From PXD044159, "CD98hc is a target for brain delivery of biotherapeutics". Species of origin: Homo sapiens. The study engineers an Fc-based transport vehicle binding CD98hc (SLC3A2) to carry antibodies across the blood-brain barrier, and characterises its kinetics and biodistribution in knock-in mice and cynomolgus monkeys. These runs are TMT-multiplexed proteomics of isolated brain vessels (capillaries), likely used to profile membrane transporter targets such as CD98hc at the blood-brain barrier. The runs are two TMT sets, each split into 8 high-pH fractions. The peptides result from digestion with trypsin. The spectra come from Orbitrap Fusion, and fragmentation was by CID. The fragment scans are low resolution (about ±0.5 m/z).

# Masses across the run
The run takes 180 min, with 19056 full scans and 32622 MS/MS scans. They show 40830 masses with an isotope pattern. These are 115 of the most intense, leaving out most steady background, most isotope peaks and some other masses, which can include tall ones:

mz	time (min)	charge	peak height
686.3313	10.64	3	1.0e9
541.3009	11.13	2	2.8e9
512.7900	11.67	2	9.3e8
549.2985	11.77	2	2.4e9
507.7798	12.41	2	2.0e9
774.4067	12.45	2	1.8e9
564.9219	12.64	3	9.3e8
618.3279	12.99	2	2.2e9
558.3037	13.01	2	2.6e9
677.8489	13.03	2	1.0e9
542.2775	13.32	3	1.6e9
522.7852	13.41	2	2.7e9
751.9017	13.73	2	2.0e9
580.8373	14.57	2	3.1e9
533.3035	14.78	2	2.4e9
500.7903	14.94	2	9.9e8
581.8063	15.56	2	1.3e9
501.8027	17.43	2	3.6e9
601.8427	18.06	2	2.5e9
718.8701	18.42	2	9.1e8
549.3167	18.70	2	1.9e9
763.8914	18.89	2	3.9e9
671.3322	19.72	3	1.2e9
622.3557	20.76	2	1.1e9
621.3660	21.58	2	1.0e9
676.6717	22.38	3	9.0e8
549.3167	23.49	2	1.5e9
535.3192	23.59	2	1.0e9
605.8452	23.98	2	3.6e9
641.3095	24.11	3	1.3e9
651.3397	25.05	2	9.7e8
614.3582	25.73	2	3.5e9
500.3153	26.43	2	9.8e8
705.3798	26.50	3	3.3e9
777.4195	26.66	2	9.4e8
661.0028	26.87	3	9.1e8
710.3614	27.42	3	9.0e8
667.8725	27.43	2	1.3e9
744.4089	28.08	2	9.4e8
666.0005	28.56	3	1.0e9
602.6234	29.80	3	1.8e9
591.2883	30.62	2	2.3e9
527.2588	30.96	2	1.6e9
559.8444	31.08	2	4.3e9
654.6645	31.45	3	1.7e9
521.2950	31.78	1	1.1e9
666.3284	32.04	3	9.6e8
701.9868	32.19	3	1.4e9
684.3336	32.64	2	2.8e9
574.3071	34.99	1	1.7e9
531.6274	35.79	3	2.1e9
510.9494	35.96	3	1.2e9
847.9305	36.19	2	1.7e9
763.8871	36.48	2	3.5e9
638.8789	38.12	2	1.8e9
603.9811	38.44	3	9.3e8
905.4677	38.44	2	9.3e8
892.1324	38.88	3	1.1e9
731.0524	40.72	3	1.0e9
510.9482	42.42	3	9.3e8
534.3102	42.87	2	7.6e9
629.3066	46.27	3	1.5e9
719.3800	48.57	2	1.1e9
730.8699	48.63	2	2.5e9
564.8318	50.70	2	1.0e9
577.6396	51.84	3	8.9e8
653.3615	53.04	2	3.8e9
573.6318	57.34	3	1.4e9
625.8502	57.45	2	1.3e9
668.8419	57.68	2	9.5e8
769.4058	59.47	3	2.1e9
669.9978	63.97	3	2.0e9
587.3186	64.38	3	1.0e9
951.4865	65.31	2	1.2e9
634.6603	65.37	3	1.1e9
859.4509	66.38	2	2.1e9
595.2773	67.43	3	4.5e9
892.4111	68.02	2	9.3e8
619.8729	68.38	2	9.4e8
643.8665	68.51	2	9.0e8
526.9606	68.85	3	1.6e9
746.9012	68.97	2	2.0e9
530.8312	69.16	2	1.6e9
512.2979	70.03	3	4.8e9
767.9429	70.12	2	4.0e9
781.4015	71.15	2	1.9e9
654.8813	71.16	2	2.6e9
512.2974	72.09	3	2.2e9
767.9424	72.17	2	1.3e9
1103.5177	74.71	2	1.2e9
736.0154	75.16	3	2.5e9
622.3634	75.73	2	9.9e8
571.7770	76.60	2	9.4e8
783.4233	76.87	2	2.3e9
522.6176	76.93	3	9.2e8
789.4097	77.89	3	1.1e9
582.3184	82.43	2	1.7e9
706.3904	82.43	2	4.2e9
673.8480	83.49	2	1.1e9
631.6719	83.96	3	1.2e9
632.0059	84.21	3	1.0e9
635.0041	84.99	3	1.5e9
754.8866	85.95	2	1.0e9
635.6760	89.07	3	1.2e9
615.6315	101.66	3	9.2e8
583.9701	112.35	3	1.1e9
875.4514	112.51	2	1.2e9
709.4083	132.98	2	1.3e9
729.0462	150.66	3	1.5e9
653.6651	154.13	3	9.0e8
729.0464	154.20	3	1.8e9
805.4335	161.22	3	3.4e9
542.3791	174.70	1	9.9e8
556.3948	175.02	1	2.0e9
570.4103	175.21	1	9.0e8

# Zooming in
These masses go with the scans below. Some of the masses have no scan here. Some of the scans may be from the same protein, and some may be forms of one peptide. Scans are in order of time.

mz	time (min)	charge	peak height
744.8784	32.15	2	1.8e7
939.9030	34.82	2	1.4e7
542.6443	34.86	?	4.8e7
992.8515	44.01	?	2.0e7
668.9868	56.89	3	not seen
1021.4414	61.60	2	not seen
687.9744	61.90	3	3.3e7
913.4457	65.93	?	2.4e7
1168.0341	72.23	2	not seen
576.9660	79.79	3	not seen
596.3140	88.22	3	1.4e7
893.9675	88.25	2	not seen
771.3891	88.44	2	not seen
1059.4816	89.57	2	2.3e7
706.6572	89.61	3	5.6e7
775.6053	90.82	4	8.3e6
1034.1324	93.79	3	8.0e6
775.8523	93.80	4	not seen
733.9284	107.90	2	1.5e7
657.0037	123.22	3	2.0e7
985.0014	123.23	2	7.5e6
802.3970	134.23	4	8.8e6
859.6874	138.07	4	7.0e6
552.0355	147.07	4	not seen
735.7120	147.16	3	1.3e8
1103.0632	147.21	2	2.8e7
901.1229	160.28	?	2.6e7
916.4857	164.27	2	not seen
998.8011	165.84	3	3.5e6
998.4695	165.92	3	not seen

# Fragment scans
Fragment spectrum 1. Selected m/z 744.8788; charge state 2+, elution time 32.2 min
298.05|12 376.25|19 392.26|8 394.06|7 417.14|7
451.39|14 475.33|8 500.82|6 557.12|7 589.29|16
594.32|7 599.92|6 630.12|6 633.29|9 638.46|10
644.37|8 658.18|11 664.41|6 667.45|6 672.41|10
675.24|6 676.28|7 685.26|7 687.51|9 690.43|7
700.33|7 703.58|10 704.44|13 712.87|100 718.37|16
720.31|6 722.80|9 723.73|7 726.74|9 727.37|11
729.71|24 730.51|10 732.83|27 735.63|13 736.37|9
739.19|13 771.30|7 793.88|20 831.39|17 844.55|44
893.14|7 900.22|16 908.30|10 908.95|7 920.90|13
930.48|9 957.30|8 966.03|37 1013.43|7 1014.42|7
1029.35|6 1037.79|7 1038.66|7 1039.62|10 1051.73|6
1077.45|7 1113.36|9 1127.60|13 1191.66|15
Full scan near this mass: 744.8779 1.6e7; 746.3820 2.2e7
Assigned peaks: 376.25 y1 +K(tmt), 475.33 y2 +V, 589.29 y3 +N, 718.37 y4 +E, 831.39 y5 +L, 930.48 y6 +V, 1077.45 y7 +M(ox), 1191.66 y8 +N, 676.28 y9^2 +C(cam), 298.05 b2 +HC(cam), 658.18 b5 +NM(ox)V, 771.30 b6 +L, 900.22 b7 +E, 1113.36 b9 +NV, 700.33 y4-H2O, 394.06 b3-H2O, 630.12 a5, 735.63 prec-H2O^2
Leading candidate: HC(cam)NM(ox)VLENVK(tmt)
Reliability: high

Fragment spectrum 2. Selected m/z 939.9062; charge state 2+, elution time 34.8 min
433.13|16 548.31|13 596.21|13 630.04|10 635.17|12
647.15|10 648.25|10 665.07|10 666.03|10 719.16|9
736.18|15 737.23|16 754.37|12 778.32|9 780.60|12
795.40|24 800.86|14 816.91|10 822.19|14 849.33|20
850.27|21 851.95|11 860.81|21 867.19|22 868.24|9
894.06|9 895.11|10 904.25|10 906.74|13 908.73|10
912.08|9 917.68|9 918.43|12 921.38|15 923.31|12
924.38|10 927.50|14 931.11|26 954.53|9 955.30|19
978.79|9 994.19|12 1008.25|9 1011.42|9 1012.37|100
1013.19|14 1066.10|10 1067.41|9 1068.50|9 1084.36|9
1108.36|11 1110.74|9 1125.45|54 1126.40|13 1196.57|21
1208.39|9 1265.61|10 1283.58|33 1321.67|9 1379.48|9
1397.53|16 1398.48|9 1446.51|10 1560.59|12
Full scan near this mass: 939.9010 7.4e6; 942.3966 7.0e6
Assigned peaks: 433.13 y2 +GK(tmt), 548.31 y3 +D, 635.17 y4 +S, 795.40 y5 +C(cam), 955.30 y6 +C(cam), 1012.37 y7 +G, 1125.45 y8 +L, 1196.57 y9 +A, 1283.58 y10 +S, 1397.53 y11 +N, 1560.59 y12 +Y, 860.81 y13^2 +C(cam), 596.21 b5, 754.37 b7 +SA, 867.19 b8 +L, 1084.36 b10 +GC(cam), 1446.51 b13 +C(cam)SD, 778.32 y5-NH3, 665.07 b6-H2O, 736.18 b7-H2O, 737.23 b7-NH3, 849.33 b8-H2O, 850.27 b8-NH3, 1067.41 b10-NH3, 931.11 prec-H2O^2, 868.24 b8 13C, 1013.19 y7 13C, 1126.40 y8 13C, 1398.48 y11 13C
Leading candidate: ASC(cam)YNSALGC(cam)C(cam)SDGK(tmt)
Reliability: high

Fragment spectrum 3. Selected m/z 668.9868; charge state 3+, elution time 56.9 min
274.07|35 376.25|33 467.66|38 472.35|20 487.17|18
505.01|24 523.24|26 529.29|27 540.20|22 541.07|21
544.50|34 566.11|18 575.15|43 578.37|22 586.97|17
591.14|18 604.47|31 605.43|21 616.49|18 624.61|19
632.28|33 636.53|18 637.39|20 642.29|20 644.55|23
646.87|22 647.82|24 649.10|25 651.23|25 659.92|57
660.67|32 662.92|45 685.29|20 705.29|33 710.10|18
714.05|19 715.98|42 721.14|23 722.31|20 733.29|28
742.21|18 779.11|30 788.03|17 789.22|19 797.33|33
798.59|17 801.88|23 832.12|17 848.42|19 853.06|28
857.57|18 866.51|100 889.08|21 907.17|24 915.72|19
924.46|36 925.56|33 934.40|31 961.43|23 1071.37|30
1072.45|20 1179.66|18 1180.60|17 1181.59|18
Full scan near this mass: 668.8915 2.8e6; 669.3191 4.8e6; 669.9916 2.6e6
Assigned peaks: 274.07 y2 +VR, 540.20 y4 +HE, 797.33 y6 +QE, 934.40 y7 +H, 467.66 y7^2, 642.29 y10^2 +MAF, 715.98 y11^2 +F, 575.15 b3 +(tmt)-ETD, 924.46 b6 +FMA, 1071.37 b7 +F, 604.47 b8^2 +H, 733.29 b10^2 +QE, 801.88 b11^2 +H, 866.51 b12^2 +E, 915.72 b13^2 +V, 651.23 y5-H2O, 659.92 b9-H2O^2, 662.92 prec-H2O^3, 1072.45 b7 13C
Leading candidate: (tmt)-ETDFMAFHQEHEVR
Reliability: high

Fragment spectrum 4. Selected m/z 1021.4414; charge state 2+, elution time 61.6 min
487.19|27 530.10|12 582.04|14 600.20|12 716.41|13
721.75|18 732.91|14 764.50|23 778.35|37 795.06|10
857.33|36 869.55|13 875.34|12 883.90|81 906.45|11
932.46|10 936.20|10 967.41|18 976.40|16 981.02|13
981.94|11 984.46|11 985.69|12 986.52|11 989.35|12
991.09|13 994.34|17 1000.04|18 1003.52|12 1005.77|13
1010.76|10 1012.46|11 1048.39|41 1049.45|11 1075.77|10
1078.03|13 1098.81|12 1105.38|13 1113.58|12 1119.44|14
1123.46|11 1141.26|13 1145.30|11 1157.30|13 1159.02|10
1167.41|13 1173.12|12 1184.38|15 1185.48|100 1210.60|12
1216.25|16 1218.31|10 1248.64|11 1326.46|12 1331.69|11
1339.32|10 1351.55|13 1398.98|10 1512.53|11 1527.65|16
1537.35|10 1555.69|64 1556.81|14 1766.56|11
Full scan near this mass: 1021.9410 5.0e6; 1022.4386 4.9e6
Assigned peaks: 487.19 y4, 600.20 y5 +L, 857.33 y7 +PC(cam), 994.34 y8 +H, 1326.46 y11 +C(cam)GD, 1512.53 y13 +GE, 716.41 b6, 1048.39 b9 +C(cam)GD, 1185.48 b10 +H, 1555.69 b13 +PC(cam)L, 778.35 b13^2, 883.90 b15^2 +PN, 976.40 y8-H2O, 1167.41 b10-H2O, 1527.65 a13, 1012.46 prec-H2O^2, 1049.45 b9 13C, 1556.81 b13 13C
Leading candidate: (tmt)-GSGVGEC(cam)GDHPC(cam)LPNPC(cam)
Reliability: high

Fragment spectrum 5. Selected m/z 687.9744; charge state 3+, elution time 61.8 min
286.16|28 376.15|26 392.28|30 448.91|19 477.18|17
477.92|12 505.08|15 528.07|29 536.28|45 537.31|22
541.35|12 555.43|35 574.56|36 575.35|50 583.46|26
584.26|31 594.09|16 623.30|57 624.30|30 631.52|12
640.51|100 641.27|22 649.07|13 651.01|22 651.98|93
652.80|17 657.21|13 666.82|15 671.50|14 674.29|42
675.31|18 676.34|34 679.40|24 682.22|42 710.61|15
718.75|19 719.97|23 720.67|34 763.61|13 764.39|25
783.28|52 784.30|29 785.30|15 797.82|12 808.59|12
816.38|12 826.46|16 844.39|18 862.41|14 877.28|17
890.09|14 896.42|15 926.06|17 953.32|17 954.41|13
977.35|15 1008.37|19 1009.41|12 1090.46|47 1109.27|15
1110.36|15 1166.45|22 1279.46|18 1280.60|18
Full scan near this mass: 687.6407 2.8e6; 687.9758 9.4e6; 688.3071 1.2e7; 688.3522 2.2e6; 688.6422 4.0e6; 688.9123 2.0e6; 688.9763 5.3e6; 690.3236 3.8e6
Assigned peaks: 376.15 y1 +K(tmt), 536.28 y2 +C(cam), 623.30 y3 +S, 783.28 y4 +C(cam), 392.28 y4^2, 896.42 y5 +L, 448.91 y5^2, 953.32 y6 +G, 477.18 y6^2, 528.07 y7^2 +T, 657.21 y9^2 +QM, 877.28 b5, 1008.37 b6 +M, 1109.27 b7 +T, 555.43 b7^2, 1166.45 b8 +G, 1279.46 b9 +L, 640.51 b9^2, 720.67 b10^2 +C(cam), 763.61 b11^2 +S, 574.56 b8-H2O^2, 682.22 prec-H2O^3, 624.30 y3 13C, 784.30 y4 13C, 954.41 y6 13C, 1009.41 b6 13C, 1280.60 b9 13C
Leading candidate: (tmt)-DDC(cam)EQMTGLC(cam)SC(cam)K(tmt)
Reliability: high

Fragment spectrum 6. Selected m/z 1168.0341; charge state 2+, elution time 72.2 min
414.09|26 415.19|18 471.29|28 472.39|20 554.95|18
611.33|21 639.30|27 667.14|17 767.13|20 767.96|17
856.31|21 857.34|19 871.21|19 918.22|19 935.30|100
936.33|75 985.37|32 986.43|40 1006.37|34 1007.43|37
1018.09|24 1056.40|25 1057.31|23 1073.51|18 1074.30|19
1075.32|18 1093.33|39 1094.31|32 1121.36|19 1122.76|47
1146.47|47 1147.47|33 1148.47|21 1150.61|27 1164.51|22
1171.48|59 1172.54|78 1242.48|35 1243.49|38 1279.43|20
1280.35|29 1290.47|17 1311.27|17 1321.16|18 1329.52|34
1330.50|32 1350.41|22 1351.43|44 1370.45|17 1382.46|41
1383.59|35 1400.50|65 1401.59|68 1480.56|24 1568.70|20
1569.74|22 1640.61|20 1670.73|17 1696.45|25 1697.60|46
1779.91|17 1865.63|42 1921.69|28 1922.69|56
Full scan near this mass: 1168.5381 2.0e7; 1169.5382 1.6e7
Assigned peaks: 767.13 y6, 935.30 y8 +PA, 1006.37 y9 +A, 1093.33 y10 +S, 1164.51 y11 +A, 1279.43 y12 +D, 1350.41 y13 +A, 1696.45 y16 +GC(cam)E, 1921.69 y19 +GPA, 1018.09 y20^2 +L, 414.09 b2 +(tmt)-AL, 471.29 b3 +G, 639.30 b5 +PA, 856.31 b7 +GC(cam), 985.37 b8 +E, 1056.40 b9 +A, 1171.48 b10 +D, 1242.48 b11 +A, 1329.52 b12 +S, 1400.50 b13 +A, 1568.70 b15 +PA, 918.22 y8-NH3, 611.33 a5, 936.33 y8 13C, 1094.31 y10 13C, 1330.50 b12 13C, 1401.59 b13 13C, 1569.74 b15 13C
Leading candidate: (tmt)-ALGPAGC(cam)EADASAPATC(cam)AEMR
Reliability: high

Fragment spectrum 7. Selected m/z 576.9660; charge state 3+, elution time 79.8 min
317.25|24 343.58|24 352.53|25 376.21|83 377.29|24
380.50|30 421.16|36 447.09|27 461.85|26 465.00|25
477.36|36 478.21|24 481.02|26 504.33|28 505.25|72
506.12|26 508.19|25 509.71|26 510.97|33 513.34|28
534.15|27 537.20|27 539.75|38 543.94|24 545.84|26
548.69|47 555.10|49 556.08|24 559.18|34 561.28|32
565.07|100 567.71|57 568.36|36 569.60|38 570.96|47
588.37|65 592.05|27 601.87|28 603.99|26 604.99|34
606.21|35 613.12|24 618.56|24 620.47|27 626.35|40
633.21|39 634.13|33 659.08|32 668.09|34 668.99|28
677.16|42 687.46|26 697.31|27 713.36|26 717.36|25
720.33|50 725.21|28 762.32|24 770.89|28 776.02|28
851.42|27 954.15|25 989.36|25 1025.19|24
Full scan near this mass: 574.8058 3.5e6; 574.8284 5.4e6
Assigned peaks: 376.21 y1 +K(tmt), 505.25 y2 +E, 633.21 y3 +Q, 317.25 y3^2, 461.85 y6^2 +FAA, 569.60 y8^2 +ES, 626.35 y9^2 +I, 770.89 y12^2 +TST, 513.34 b10^2, 548.69 b11^2 +A, 613.12 b12^2 +Q, 504.33 b10-H2O^2, 677.16 y10^2 or b13^2, 720.33 b7 or y11^2, 570.96 prec-H2O^3, 377.29 y1 13C, 506.12 y2 13C
Leading candidate: STTSTIESFAAQEK(tmt)
Reliability: high

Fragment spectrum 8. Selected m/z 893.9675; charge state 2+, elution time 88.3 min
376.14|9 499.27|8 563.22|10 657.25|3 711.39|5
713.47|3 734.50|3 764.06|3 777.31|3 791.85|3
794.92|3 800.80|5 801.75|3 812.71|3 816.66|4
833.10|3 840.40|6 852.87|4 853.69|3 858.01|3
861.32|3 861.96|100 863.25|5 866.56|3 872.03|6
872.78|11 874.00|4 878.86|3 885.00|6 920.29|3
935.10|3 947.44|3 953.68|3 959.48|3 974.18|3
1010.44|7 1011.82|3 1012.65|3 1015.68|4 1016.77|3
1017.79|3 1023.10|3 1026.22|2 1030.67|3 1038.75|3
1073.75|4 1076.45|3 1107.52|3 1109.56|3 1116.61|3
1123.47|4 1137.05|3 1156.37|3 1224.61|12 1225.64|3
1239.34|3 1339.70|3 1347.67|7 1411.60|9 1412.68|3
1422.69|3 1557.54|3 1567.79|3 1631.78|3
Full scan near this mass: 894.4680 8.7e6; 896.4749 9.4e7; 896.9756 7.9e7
Assigned peaks: 376.14 y1 +K(tmt), 711.39 y4 +YGD, 840.40 y5 +E, 1010.44 y7 +GI, 1123.47 y8 +L, 1224.61 y9 +T, 1339.70 y10 +D, 563.22 b3 +(tmt)-AM(ox)D, 777.31 b5 +TL, 947.44 b7 +GI, 1076.45 b8 +E, 1411.60 b11 +YGD, 885.00 prec-H2O^2, 1225.64 y9 13C, 1412.68 b11 13C
Leading candidate: (tmt)-AM(ox)DTLGIEYGDK(tmt)
Reliability: high

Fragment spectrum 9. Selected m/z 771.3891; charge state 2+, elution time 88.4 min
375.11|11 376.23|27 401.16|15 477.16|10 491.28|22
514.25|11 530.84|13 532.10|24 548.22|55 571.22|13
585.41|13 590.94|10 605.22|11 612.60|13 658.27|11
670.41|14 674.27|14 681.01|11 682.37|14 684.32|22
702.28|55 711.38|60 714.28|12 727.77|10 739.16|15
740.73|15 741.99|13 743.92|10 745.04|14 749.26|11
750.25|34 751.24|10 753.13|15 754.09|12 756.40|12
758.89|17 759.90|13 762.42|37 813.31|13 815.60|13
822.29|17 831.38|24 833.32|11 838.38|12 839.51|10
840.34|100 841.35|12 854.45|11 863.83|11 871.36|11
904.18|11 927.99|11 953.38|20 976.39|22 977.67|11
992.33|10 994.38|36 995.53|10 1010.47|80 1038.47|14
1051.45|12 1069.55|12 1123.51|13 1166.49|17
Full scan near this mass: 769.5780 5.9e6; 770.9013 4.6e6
Compared with scan 8, this peptide measures about 245.16 Da lighter. The peaks in common include scan 8's y1, y4, y5, y7 and y8. Shifted by that mass: scan 8's b5 to 532.10, b7 to 702.28, b8 to 831.38, b11 to 1166.49.
Assigned peaks: 376.23 y1 +K(tmt), 491.28 y2 +D, 548.22 y3 +G, 711.38 y4 +Y, 840.34 y5 +E, 953.38 y6 +I, 477.16 y6^2, 1010.47 y7 +G, 1123.51 y8 +L, 670.41 y10^2 +DT, 532.10 b5, 702.28 b7 +GI, 831.38 b8 +E, 994.38 b9 +Y, 1051.45 b10 +G, 1166.49 b11 +D, 401.16 b4-H2O, 514.25 b5-H2O, 571.22 b6-H2O, 684.32 b7-H2O, 813.31 b8-H2O, 976.39 b9-H2O, 762.42 prec-H2O^2, 841.35 y5 13C, 995.53 b9 13C
Leading candidate: AMDTLGIEYGDK(tmt)
Reliability: high

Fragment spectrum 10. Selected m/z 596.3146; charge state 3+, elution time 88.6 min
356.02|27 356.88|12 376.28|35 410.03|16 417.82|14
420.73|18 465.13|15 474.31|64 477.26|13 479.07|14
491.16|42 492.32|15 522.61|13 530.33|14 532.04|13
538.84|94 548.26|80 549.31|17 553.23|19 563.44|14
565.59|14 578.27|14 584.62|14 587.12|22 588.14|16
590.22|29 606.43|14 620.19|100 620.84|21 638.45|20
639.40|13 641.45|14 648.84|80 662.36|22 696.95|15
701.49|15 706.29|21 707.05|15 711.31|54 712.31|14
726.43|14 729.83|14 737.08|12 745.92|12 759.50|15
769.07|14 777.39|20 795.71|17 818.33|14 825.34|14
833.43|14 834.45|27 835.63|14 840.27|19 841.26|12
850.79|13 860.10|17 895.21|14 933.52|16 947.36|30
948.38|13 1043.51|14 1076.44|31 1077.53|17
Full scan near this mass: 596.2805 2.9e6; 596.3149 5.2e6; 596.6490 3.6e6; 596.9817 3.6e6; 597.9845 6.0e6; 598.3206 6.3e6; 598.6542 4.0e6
Same neutral mass as scan 8, in a different charge state and at about the same time. Recurring here: that scan's b5, b7, b8, y1, y4 and y5.
Assigned peaks: 376.28 y1 +K(tmt), 491.16 y2 +D, 548.26 y3 +G, 711.31 y4 +Y, 840.27 y5 +E, 477.26 y6^2 +I, 777.39 b5, 834.45 b6 +G, 417.82 b6^2, 947.36 b7 +I, 474.31 b7^2, 1076.44 b8 +E, 538.84 b8^2, 620.19 b9^2 +Y, 648.84 b10^2 +G, 706.29 b11^2 +D, 492.32 y2 13C, 549.31 y3 13C, 712.31 y4 13C, 835.63 b6 13C, 841.26 y5 13C, 948.38 b7 13C, 1077.53 b8 13C
Leading candidate: (tmt)-AM(ox)DTLGIEYGDK(tmt)
Reliability: high

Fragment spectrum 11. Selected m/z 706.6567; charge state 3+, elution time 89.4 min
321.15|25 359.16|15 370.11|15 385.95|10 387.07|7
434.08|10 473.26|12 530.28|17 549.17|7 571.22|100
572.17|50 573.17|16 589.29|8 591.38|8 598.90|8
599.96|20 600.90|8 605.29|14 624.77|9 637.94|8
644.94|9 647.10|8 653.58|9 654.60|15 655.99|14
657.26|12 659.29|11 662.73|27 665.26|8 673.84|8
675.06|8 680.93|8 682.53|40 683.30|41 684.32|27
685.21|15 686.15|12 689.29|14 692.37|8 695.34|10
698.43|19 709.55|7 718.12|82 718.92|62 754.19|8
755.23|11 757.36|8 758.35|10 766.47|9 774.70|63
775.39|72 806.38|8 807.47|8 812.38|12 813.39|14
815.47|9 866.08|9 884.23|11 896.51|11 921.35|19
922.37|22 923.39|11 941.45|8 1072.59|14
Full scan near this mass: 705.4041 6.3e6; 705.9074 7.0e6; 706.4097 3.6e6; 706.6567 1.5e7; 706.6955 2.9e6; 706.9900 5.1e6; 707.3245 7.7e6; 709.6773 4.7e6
Assigned peaks: 359.16 y3 +PSR, 571.22 y5 +PD, 755.23 y7 +AL, 812.38 y8 +G, 657.26 y12^2, 549.17 b3 +(tmt)-FDG, 806.38 b5 +PC(cam), 921.35 b6 +D, 682.53 b10^2, 718.12 b11^2 +A, 774.70 b12^2 +L, 644.94 b9-H2O^2, 572.17 y5 13C
Leading candidate: (tmt)-FDGPC(cam)DPC(cam)QGALPDPSR
Reliability: high

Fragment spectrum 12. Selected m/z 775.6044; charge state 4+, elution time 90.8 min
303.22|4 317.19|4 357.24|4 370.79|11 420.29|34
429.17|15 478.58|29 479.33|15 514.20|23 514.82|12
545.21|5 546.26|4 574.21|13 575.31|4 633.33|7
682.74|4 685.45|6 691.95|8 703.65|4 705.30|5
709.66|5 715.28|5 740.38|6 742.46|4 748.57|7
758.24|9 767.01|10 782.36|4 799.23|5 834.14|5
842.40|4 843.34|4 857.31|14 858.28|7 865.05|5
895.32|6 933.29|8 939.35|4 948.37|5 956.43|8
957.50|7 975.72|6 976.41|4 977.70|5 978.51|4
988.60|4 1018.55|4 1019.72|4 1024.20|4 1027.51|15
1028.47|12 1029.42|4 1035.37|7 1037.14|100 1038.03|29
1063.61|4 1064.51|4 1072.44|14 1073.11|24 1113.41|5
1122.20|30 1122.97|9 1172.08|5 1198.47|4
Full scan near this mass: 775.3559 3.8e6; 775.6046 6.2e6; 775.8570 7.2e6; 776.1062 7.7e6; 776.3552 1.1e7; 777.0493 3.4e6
Assigned peaks: 303.22 y2 +QR, 545.21 y4 +EL, 705.30 y5 +C(cam), 948.37 y7 +NE, 1035.37 y8 +S, 1198.47 y9 +Y, 1037.14 y18^2, 1072.44 y19^2 +A, 1122.20 y20^2 +V, 317.19 b1 +(tmt)-S, 574.21 b3 +PC(cam), 758.24 b5 +PS, 429.17 b6^2 +V, 956.43 b7 +V, 1027.51 b8 +A, 514.20 b8^2, 740.38 b5-H2O, 420.29 b6-H2O^2, 857.31 b6 or b15^2, 575.31 b3 13C, 1028.47 b8 13C
Leading candidate: (tmt)-SPC(cam)PSVVAPVC(cam)GSDASTYSNEC(cam)ELQR
Reliability: high

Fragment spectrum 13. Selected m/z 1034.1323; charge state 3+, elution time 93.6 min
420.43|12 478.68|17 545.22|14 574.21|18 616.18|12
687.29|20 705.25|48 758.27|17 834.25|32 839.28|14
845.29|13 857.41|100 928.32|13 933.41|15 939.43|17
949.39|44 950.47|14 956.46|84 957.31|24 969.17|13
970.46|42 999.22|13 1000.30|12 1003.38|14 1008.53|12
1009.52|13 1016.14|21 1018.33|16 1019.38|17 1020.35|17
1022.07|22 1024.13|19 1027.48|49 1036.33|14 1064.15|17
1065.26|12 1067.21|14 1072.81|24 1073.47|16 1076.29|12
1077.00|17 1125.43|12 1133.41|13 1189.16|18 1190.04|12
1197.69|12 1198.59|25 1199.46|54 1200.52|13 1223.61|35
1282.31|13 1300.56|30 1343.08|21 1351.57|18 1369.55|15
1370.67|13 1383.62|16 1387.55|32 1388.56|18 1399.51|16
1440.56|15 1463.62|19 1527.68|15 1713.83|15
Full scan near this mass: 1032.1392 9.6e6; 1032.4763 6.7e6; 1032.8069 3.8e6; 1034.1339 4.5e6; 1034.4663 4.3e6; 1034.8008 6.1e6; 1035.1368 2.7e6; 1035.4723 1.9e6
Against scan 12, this peptide measures about 0.99 Da heavier. Recurring here: scan 12's b3, b5, b7, b8, y4, y5 and y19^2.
Assigned peaks: 545.22 y4, 705.25 y5 +C(cam), 834.25 y6 +E, 949.39 y7 +N(deam), 1036.33 y8 +S, 1199.46 y9 +Y, 1300.56 y10 +T, 1387.55 y11 +S, 939.43 y16^2, 1072.81 y19^2 +APV, 574.21 b3 +(tmt)-SPC(cam), 758.27 b5 +PS, 956.46 b7 +VV, 1027.48 b8 +A, 1223.61 b10 +PV, 1383.62 b11 +C(cam), 1527.68 b13 +GS, 1713.83 b15 +DA, 1198.59 b21^2, 1343.08 b23^2 +C(cam)E, 1399.51 b24^2 +L, 1463.62 b25^2 +Q, 687.29 y5-H2O, 1018.33 y8-H2O, 1019.38 y8-NH3, 1369.55 y11-H2O, 839.28 b6-H2O, 1009.52 b8-H2O, 1024.13 b18-H2O^2, 857.41 b6 or b15^2, 1440.56 y12-H2O or b12, 950.47 y7 13C, 957.31 b7 13C, 1200.52 y9 13C, 1370.67 y11-H2O 13C, 1388.56 y11 13C
Leading candidate: (tmt)-SPC(cam)PSVVAPVC(cam)GSDASTYSN(deam)EC(cam)ELQR
Reliability: fairly high

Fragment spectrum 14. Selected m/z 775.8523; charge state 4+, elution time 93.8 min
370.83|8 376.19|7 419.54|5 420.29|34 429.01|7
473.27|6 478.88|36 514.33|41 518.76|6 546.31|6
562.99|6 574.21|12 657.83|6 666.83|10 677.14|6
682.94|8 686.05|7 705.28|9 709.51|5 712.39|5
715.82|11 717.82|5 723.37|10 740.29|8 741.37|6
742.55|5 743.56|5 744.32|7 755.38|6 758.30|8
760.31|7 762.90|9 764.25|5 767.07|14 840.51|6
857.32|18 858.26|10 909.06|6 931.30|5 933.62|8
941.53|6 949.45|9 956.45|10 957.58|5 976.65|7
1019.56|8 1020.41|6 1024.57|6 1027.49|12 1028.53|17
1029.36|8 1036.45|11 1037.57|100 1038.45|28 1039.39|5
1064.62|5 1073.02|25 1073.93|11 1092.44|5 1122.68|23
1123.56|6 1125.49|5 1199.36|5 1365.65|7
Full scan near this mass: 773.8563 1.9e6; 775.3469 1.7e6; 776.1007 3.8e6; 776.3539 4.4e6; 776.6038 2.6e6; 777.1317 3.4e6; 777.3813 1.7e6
Assigned peaks: 705.28 y5, 949.45 y7 +N(deam)E, 1036.45 y8 +S, 518.76 y8^2, 1199.36 y9 +Y, 1037.57 y18^2, 1073.02 y19^2 +A, 1122.68 y20^2 +V, 574.21 b3 +(tmt)-SPC(cam), 758.30 b5 +PS, 956.45 b7 +VV, 478.88 b7^2, 1027.49 b8 +A, 514.33 b8^2, 931.30 y7-H2O, 1028.53 y18-H2O^2, 740.29 b5-H2O, 1365.65 b11-H2O, 755.38 b13-H2O^2, 546.31 a3, 857.32 b6 or b15^2, 957.58 b7 13C
Leading candidate: (tmt)-SPC(cam)PSVVAPVC(cam)GSDASTYSN(deam)EC(cam)ELQR
Reliability: low
Other contenders: (tmt)-SPC(cam)PSVVAPVC(cam)GSDASTYSNEC(cam)ELQ(deam)R (very low)

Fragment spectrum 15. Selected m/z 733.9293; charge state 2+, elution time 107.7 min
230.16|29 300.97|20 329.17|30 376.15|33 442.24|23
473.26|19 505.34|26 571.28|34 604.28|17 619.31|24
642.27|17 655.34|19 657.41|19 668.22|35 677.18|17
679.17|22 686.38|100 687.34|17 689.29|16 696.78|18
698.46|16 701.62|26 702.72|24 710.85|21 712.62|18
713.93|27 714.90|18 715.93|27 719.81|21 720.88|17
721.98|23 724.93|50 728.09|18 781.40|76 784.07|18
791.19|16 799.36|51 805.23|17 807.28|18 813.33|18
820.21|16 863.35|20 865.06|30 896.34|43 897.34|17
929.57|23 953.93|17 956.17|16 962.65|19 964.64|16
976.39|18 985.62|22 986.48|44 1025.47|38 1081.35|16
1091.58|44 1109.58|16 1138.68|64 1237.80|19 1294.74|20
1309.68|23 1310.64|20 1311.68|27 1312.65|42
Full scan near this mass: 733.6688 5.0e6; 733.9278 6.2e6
Assigned peaks: 376.15 y1 +K(tmt), 505.34 y2 +E, 668.22 y3 +Y, 781.40 y4 +I, 896.34 y5 +D, 1025.47 y6 +E, 1138.68 y7 +I, 329.17 b1 +(tmt)-V, 442.24 b2 +I, 571.28 b3 +E, 686.38 b4 +D, 799.36 b5 +I, 962.65 b6 +Y, 1091.58 b7 +E, 724.93 prec-H2O^2, 687.34 b4 13C, 897.34 y5 13C
Leading candidate: (tmt)-VIEDIYEK(tmt)
Reliability: high

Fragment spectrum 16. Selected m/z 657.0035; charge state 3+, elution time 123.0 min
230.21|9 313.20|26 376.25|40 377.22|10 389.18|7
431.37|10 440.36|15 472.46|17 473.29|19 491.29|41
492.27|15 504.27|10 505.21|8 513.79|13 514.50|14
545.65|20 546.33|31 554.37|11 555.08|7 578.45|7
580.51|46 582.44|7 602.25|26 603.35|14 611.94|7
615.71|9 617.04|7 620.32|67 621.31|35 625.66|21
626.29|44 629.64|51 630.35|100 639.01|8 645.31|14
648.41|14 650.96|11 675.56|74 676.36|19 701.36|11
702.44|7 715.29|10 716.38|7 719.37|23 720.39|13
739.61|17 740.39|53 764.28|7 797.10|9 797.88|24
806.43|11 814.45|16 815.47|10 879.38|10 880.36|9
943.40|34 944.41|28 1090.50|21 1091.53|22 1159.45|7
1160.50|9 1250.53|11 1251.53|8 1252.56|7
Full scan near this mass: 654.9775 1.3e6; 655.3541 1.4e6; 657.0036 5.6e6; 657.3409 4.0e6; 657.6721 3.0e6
Assigned peaks: 376.25 y1 +K(tmt), 491.29 y2 +D, 620.32 y3 +E, 719.37 y4 +V, 879.38 y5 +C(cam), 513.79 y6^2 +F, 578.45 y7^2 +E, 715.29 b4, 814.45 b5 +V, 943.40 b6 +E, 472.46 b6^2, 1090.50 b7 +F, 545.65 b7^2, 1250.53 b8 +C(cam), 626.29 b8^2, 675.56 b9^2 +V, 473.29 y2-H2O, 701.36 y4-H2O, 617.04 b8-H2O^2, 650.96 prec-H2O^3, 377.22 y1 13C, 492.27 y2 13C, 621.31 y3 13C, 720.39 y4 13C, 815.47 b5 13C, 1251.53 b8 13C
Leading candidate: (tmt)-NLEEVEFC(cam)VEDK(tmt)
Reliability: high

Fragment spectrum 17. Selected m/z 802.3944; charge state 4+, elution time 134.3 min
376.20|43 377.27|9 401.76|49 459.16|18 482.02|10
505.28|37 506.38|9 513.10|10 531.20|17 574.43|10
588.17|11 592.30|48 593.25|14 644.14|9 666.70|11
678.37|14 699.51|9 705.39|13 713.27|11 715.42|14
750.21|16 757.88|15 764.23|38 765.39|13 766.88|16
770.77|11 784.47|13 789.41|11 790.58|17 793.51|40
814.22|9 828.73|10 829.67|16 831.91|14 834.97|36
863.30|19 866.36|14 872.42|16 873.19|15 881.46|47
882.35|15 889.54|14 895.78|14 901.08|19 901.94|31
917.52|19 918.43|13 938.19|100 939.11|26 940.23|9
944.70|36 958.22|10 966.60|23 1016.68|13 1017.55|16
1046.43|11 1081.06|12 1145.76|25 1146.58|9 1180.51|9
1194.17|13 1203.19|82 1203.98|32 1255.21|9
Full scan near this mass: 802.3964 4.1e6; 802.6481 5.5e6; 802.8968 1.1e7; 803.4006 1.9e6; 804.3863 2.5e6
Assigned peaks: 376.20 y1 +K(tmt), 505.28 y2 +E, 592.30 y3 +S, 705.39 y4 +L, 401.76 y5^2 +P, 917.52 y6 +D, 1046.43 y7 +E, 750.21 b13^2, 831.91 b14^2 +Y, 881.46 b15^2 +V, 938.19 b16^2 +I, 966.60 b17^2 +G, 1081.06 b19^2 +TQ, 1145.76 b20^2 +E, 764.23 b20^3, 1203.19 b21^2 +D, 834.97 b22^3 +P, 944.70 b25^3 +LSE, 784.47 y5-H2O, 1194.17 b21-H2O^2, 588.17 b15^3 or y8^2, 377.27 y1 13C, 506.38 y2 13C, 593.25 y3 13C, 918.43 y6 13C
Leading candidate: TRDDSADYIPHDIYVIGTQEDPLSEK(tmt)
Reliability: high

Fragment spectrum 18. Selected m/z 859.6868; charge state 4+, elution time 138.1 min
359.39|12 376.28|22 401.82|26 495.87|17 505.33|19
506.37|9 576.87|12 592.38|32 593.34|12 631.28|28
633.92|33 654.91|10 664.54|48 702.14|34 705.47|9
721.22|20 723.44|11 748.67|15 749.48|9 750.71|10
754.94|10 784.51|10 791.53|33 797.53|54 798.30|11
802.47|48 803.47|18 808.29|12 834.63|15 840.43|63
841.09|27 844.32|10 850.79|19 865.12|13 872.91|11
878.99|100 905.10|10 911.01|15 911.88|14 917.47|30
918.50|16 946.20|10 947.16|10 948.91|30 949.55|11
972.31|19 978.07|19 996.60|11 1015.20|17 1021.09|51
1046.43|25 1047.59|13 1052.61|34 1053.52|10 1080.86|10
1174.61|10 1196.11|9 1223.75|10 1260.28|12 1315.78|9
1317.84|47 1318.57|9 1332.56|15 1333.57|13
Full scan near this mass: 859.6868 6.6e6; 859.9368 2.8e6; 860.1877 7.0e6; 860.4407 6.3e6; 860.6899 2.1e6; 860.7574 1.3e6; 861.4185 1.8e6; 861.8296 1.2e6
Against scan 17, this peptide measures about 229.17 Da heavier. Shared peaks include that scan's y1, y2, y3, y4, y5^2, y6 and y7. Moved by the same mass, divided by the ion's charge: that scan's b13^2 to 865.12, b16^2 to 1052.61, b20^2 to 1260.28, b20^3 to 840.43, b21^2 to 1317.84.
Assigned peaks: 376.28 y1 +K(tmt), 505.33 y2 +E, 592.38 y3 +S, 705.47 y4 +L, 802.47 y5 +P, 401.82 y5^2, 917.47 y6 +D, 1046.43 y7 +E, 1174.61 y8 +Q, 1332.56 y10 +GT, 723.44 y11^2 +I, 911.01 y14^2 +IYV, 1223.75 y19^2, 359.39 b4^2, 495.87 b7^2 +SAD, 633.92 b9^2 +YI, 808.29 b12^2 +PHD, 865.12 b13^2 +I, 664.54 b15^3 +YV, 1052.61 b16^2 +I, 702.14 b16^3, 797.53 b19^3 +GTQ, 1260.28 b20^2 +E, 840.43 b20^3, 1317.84 b21^2 +D, 878.99 b21^3, 948.91 b23^3 +PL, 1021.09 b25^3 +SE, 784.51 y5-H2O, 593.34 y3 13C, 803.47 y5 13C, 918.50 y6 13C, 1047.59 y7 13C, 1333.57 y10 13C
Leading candidate: (tmt)-TRDDSADYIPHDIYVIGTQEDPLSEK(tmt)
Reliability: high

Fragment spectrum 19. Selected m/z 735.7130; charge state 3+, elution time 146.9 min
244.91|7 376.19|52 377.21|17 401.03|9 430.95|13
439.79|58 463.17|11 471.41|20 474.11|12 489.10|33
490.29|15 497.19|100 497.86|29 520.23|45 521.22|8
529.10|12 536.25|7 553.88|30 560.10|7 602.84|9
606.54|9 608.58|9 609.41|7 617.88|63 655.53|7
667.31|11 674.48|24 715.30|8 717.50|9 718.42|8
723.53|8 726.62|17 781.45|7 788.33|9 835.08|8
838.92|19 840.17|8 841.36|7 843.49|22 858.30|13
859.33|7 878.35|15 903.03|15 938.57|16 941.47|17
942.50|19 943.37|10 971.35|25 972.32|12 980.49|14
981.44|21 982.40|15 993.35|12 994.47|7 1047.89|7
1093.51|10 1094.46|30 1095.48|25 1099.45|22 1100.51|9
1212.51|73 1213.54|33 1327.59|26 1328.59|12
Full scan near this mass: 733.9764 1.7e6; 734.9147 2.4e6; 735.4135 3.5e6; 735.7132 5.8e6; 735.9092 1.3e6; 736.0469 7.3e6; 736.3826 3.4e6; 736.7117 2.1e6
Assigned peaks: 376.19 y1 +K(tmt), 463.17 y2 +S, 520.23 y3 +G, 667.31 y4 +F, 781.45 y5 +N, 878.35 y6 +P, 439.79 y6^2, 993.35 y7 +D, 497.19 y7^2, 553.88 y8^2 +I, 617.88 y9^2 +Q, 674.48 y10^2 +L, 788.33 y12^2 +DL, 838.92 y13^2 +T, 903.03 y14^2 +Q, 938.57 y15^2 +A, 401.03 b4, 529.10 b5 +Q, 858.30 b8 +TDL, 971.35 b9 +L, 1099.45 b10 +Q, 1212.51 b11 +I, 1327.59 b12 +D, 843.49 b15^2 +PNF, 840.17 b8-H2O, 655.53 b12-H2O^2, 377.21 y1 13C, 521.22 y3 13C, 859.33 b8 13C, 972.32 b9 13C, 994.47 y7 13C, 1100.51 b10 13C, 1213.54 b11 13C, 1328.59 b12 13C
Leading candidate: DDVAQTDLLQIDPNFGSK(tmt)
Reliability: high

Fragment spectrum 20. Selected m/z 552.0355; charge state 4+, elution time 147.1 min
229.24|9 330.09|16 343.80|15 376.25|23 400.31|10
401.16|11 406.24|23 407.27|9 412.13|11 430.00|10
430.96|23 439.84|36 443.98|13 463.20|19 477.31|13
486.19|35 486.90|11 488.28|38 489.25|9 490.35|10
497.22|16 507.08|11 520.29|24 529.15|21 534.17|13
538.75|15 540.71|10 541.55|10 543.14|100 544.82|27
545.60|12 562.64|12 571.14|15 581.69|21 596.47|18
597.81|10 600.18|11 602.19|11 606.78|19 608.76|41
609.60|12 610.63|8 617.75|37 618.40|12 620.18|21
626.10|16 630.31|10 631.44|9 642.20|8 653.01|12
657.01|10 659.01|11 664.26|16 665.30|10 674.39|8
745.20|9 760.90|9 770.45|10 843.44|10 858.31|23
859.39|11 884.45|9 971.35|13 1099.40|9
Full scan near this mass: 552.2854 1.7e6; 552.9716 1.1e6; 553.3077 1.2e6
Same neutral mass as scan 19, at another charge and at about the same time. Shared peaks include that scan's b15^2, y1, y2, y3, y6^2, y7^2, y9^2 and y10^2.
Assigned peaks: 376.25 y1 +K(tmt), 463.20 y2 +S, 520.29 y3 +G, 439.84 y6^2 +PNF, 497.22 y7^2 +D, 617.75 y9^2 +QI, 674.39 y10^2 +L, 330.09 b3 +DDV, 401.16 b4 +A, 529.15 b5 +Q, 630.31 b6 +T, 745.20 b7 +D, 858.31 b8 +L, 971.35 b9 +L, 486.19 b9^2, 1099.40 b10 +Q, 606.78 b11^2 +I, 664.26 b12^2 +D, 843.44 b15^2 +PNF, 608.76 y9-H2O^2, 477.31 b9-H2O^2, 602.19 a6, 859.39 b8 13C
Leading candidate: DDVAQTDLLQIDPNFGSK(tmt)
Reliability: high

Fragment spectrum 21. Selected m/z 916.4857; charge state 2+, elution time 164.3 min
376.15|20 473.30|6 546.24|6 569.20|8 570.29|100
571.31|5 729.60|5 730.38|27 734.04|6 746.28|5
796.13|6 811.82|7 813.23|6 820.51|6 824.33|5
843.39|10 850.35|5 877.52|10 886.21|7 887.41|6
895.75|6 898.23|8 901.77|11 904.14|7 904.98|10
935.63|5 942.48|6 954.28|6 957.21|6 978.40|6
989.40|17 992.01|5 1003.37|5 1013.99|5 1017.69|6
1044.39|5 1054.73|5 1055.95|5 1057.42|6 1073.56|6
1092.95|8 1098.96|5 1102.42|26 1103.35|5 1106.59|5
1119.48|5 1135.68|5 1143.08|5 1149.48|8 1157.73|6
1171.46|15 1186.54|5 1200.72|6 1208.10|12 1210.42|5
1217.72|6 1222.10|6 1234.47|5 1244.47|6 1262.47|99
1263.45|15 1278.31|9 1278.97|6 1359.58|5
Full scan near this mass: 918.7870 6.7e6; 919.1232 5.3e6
Assigned peaks: 376.15 y1 +K(tmt), 473.30 y2 +P, 570.29 y3 +P, 730.38 y4 +C(cam), 843.39 y5 +L, 942.48 y6 +V, 989.40 b8, 1102.42 b9 +L, 1262.47 b10 +C(cam), 1359.58 b11 +P, 1244.47 b10-H2O, 571.31 y3 13C, 1103.35 b9 13C, 1263.45 b10 13C
Leading candidate: IEEFLEEVLC(cam)PPK(tmt)
Reliability: high

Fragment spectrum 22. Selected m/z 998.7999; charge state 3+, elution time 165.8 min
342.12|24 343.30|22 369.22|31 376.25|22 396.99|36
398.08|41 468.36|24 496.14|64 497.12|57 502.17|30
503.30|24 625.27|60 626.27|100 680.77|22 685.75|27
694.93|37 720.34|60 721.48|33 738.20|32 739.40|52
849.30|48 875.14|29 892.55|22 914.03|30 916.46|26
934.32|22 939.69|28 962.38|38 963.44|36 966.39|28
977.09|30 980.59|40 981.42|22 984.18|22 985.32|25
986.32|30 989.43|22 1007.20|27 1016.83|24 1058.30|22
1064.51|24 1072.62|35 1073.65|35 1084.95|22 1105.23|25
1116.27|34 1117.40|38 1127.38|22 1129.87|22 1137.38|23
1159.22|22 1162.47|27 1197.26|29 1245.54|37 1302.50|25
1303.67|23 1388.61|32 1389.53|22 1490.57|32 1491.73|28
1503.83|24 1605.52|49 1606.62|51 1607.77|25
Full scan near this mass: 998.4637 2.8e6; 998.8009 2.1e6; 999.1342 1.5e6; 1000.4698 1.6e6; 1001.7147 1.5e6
Assigned peaks: 376.25 y1 +K(tmt), 720.34 y5, 849.30 y6 +E, 962.38 y7 +L, 1162.47 y9 +SL, 1388.61 y11 +PE, 694.93 y11^2, 1503.83 y12 +D, 875.14 y15^2 +GGM, 939.69 y16^2 +E, 398.08 b2 +(tmt)-AP, 985.32 b7, 1116.27 b8 +M, 1245.54 b9 +E, 1302.50 b10 +G, 1490.57 b12 +GM, 1605.52 b13 +D, 916.46 b15^2 +PE, 1016.83 b17^2 +SL, 1137.38 b19^2 +LE, 721.48 y5 13C, 1303.67 b10 13C, 1389.53 y11 13C, 1491.73 b12 13C, 1606.62 b13 13C
Leading candidate: (tmt)-APSENWAMEGGMDPESLLEGDDGK(tmt) via the M+1 peak
Reliability: fairly high
Other contenders: (tmt)-APSEN(deam)WAMEGGMDPESLLEGDDGK(tmt) (very low)

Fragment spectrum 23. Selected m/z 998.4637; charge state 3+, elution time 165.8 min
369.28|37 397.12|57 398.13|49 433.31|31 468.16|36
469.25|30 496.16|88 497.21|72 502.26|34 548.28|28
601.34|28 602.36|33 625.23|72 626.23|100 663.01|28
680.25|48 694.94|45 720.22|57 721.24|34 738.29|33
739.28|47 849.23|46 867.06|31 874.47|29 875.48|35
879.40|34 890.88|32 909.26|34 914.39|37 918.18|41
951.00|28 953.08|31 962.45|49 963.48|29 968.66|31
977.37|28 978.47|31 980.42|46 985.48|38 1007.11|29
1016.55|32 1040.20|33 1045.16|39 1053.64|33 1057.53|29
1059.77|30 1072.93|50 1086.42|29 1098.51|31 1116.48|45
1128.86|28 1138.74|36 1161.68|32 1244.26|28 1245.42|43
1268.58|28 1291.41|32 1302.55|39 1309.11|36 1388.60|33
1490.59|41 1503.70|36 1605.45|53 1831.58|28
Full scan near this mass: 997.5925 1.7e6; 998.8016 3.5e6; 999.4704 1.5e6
Assigned peaks: 433.31 y2 +GK(tmt), 548.28 y3 +D, 663.01 y4 +D, 720.22 y5 +G, 849.23 y6 +E, 962.45 y7 +L, 1291.41 y10 +ESL, 1388.60 y11 +P, 694.94 y11^2, 1503.70 y12 +D, 914.39 b6, 985.48 b7 +A, 1116.48 b8 +M, 1245.42 b9 +E, 1302.55 b10 +G, 1490.59 b12 +GM, 1605.45 b13 +D, 1831.58 b15 +PE, 1016.55 b17^2 +SL, 1072.93 b18^2 +L, 1057.53 y8-H2O, 951.00 b16-H2O^2, 1128.86 b19-H2O^2 or b19-NH3^2, 721.24 y5 13C, 963.48 y7 13C
Leading candidate: (tmt)-APSENWAMEGGMDPESLLEGDDGK(tmt)
Reliability: high

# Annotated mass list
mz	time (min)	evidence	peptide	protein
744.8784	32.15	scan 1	HC(cam)NM(ox)VLENVK(tmt)	SNRPD2
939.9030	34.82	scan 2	ASC(cam)YNSALGC(cam)C(cam)SDGK(tmt)	AGRN
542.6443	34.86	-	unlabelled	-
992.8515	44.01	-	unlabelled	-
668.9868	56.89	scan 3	(tmt)-ETDFMAFHQEHEVR	SUN1 (or a close relative)
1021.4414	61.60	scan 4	(tmt)-GSGVGEC(cam)GDHPC(cam)LPNPC(cam)	AGRN
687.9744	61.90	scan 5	(tmt)-DDC(cam)EQMTGLC(cam)SC(cam)K(tmt)	AGRN
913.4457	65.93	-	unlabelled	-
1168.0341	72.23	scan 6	(tmt)-ALGPAGC(cam)EADASAPATC(cam)AEMR	AGRN
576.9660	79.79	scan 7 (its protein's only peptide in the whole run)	STTSTIESFAAQEK(tmt)	LUC7L3 (rests on one peptide)
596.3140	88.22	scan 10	(tmt)-AM(ox)DTLGIEYGDK(tmt)	GNAO1
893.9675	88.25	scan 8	(tmt)-AM(ox)DTLGIEYGDK(tmt)	GNAO1
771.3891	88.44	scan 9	AMDTLGIEYGDK(tmt)	GNAO1
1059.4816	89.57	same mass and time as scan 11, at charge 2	(tmt)-FDGPC(cam)DPC(cam)QGALPDPSR	AGRN
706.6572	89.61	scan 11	(tmt)-FDGPC(cam)DPC(cam)QGALPDPSR	AGRN
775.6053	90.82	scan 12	(tmt)-SPC(cam)PSVVAPVC(cam)GSDASTYSNEC(cam)ELQR	AGRN
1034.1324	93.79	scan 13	(tmt)-SPC(cam)PSVVAPVC(cam)GSDASTYSN(deam)EC(cam)ELQR	AGRN
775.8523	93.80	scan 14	(tmt)-SPC(cam)PSVVAPVC(cam)GSDASTYSN(deam)EC(cam)ELQR (site uncertain)	AGRN
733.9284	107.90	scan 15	(tmt)-VIEDIYEK(tmt)	AQR
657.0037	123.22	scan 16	(tmt)-NLEEVEFC(cam)VEDK(tmt)	AGRN
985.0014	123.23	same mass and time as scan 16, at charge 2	(tmt)-NLEEVEFC(cam)VEDK(tmt)	AGRN
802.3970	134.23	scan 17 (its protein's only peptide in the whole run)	TRDDSADYIPHDIYVIGTQEDPLSEK(tmt)	INPP5D (rests on one peptide)
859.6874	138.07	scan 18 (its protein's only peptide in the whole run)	(tmt)-TRDDSADYIPHDIYVIGTQEDPLSEK(tmt)	INPP5D (rests on one peptide)
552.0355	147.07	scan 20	DDVAQTDLLQIDPNFGSK(tmt)	SLC3A2
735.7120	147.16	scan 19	DDVAQTDLLQIDPNFGSK(tmt)	SLC3A2
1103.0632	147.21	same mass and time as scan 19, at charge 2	DDVAQTDLLQIDPNFGSK(tmt)	SLC3A2
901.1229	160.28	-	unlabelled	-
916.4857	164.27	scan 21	IEEFLEEVLC(cam)PPK(tmt)	CLIC4
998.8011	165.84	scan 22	(tmt)-APSENWAMEGGMDPESLLEGDDGK(tmt) via the M+1 peak	DNMT1
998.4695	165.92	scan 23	(tmt)-APSENWAMEGGMDPESLLEGDDGK(tmt)	DNMT1

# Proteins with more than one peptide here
- Scans 2, 4, 5, 6, 11, 12, 13, 14 and 16: 7 peptides of Agrin (AGRN, O00468). These scans cover residues 145-156, 200-225, 313-329, 857-869, 885-905, 1103-1117 and 1542-1558 of its 2068 residues.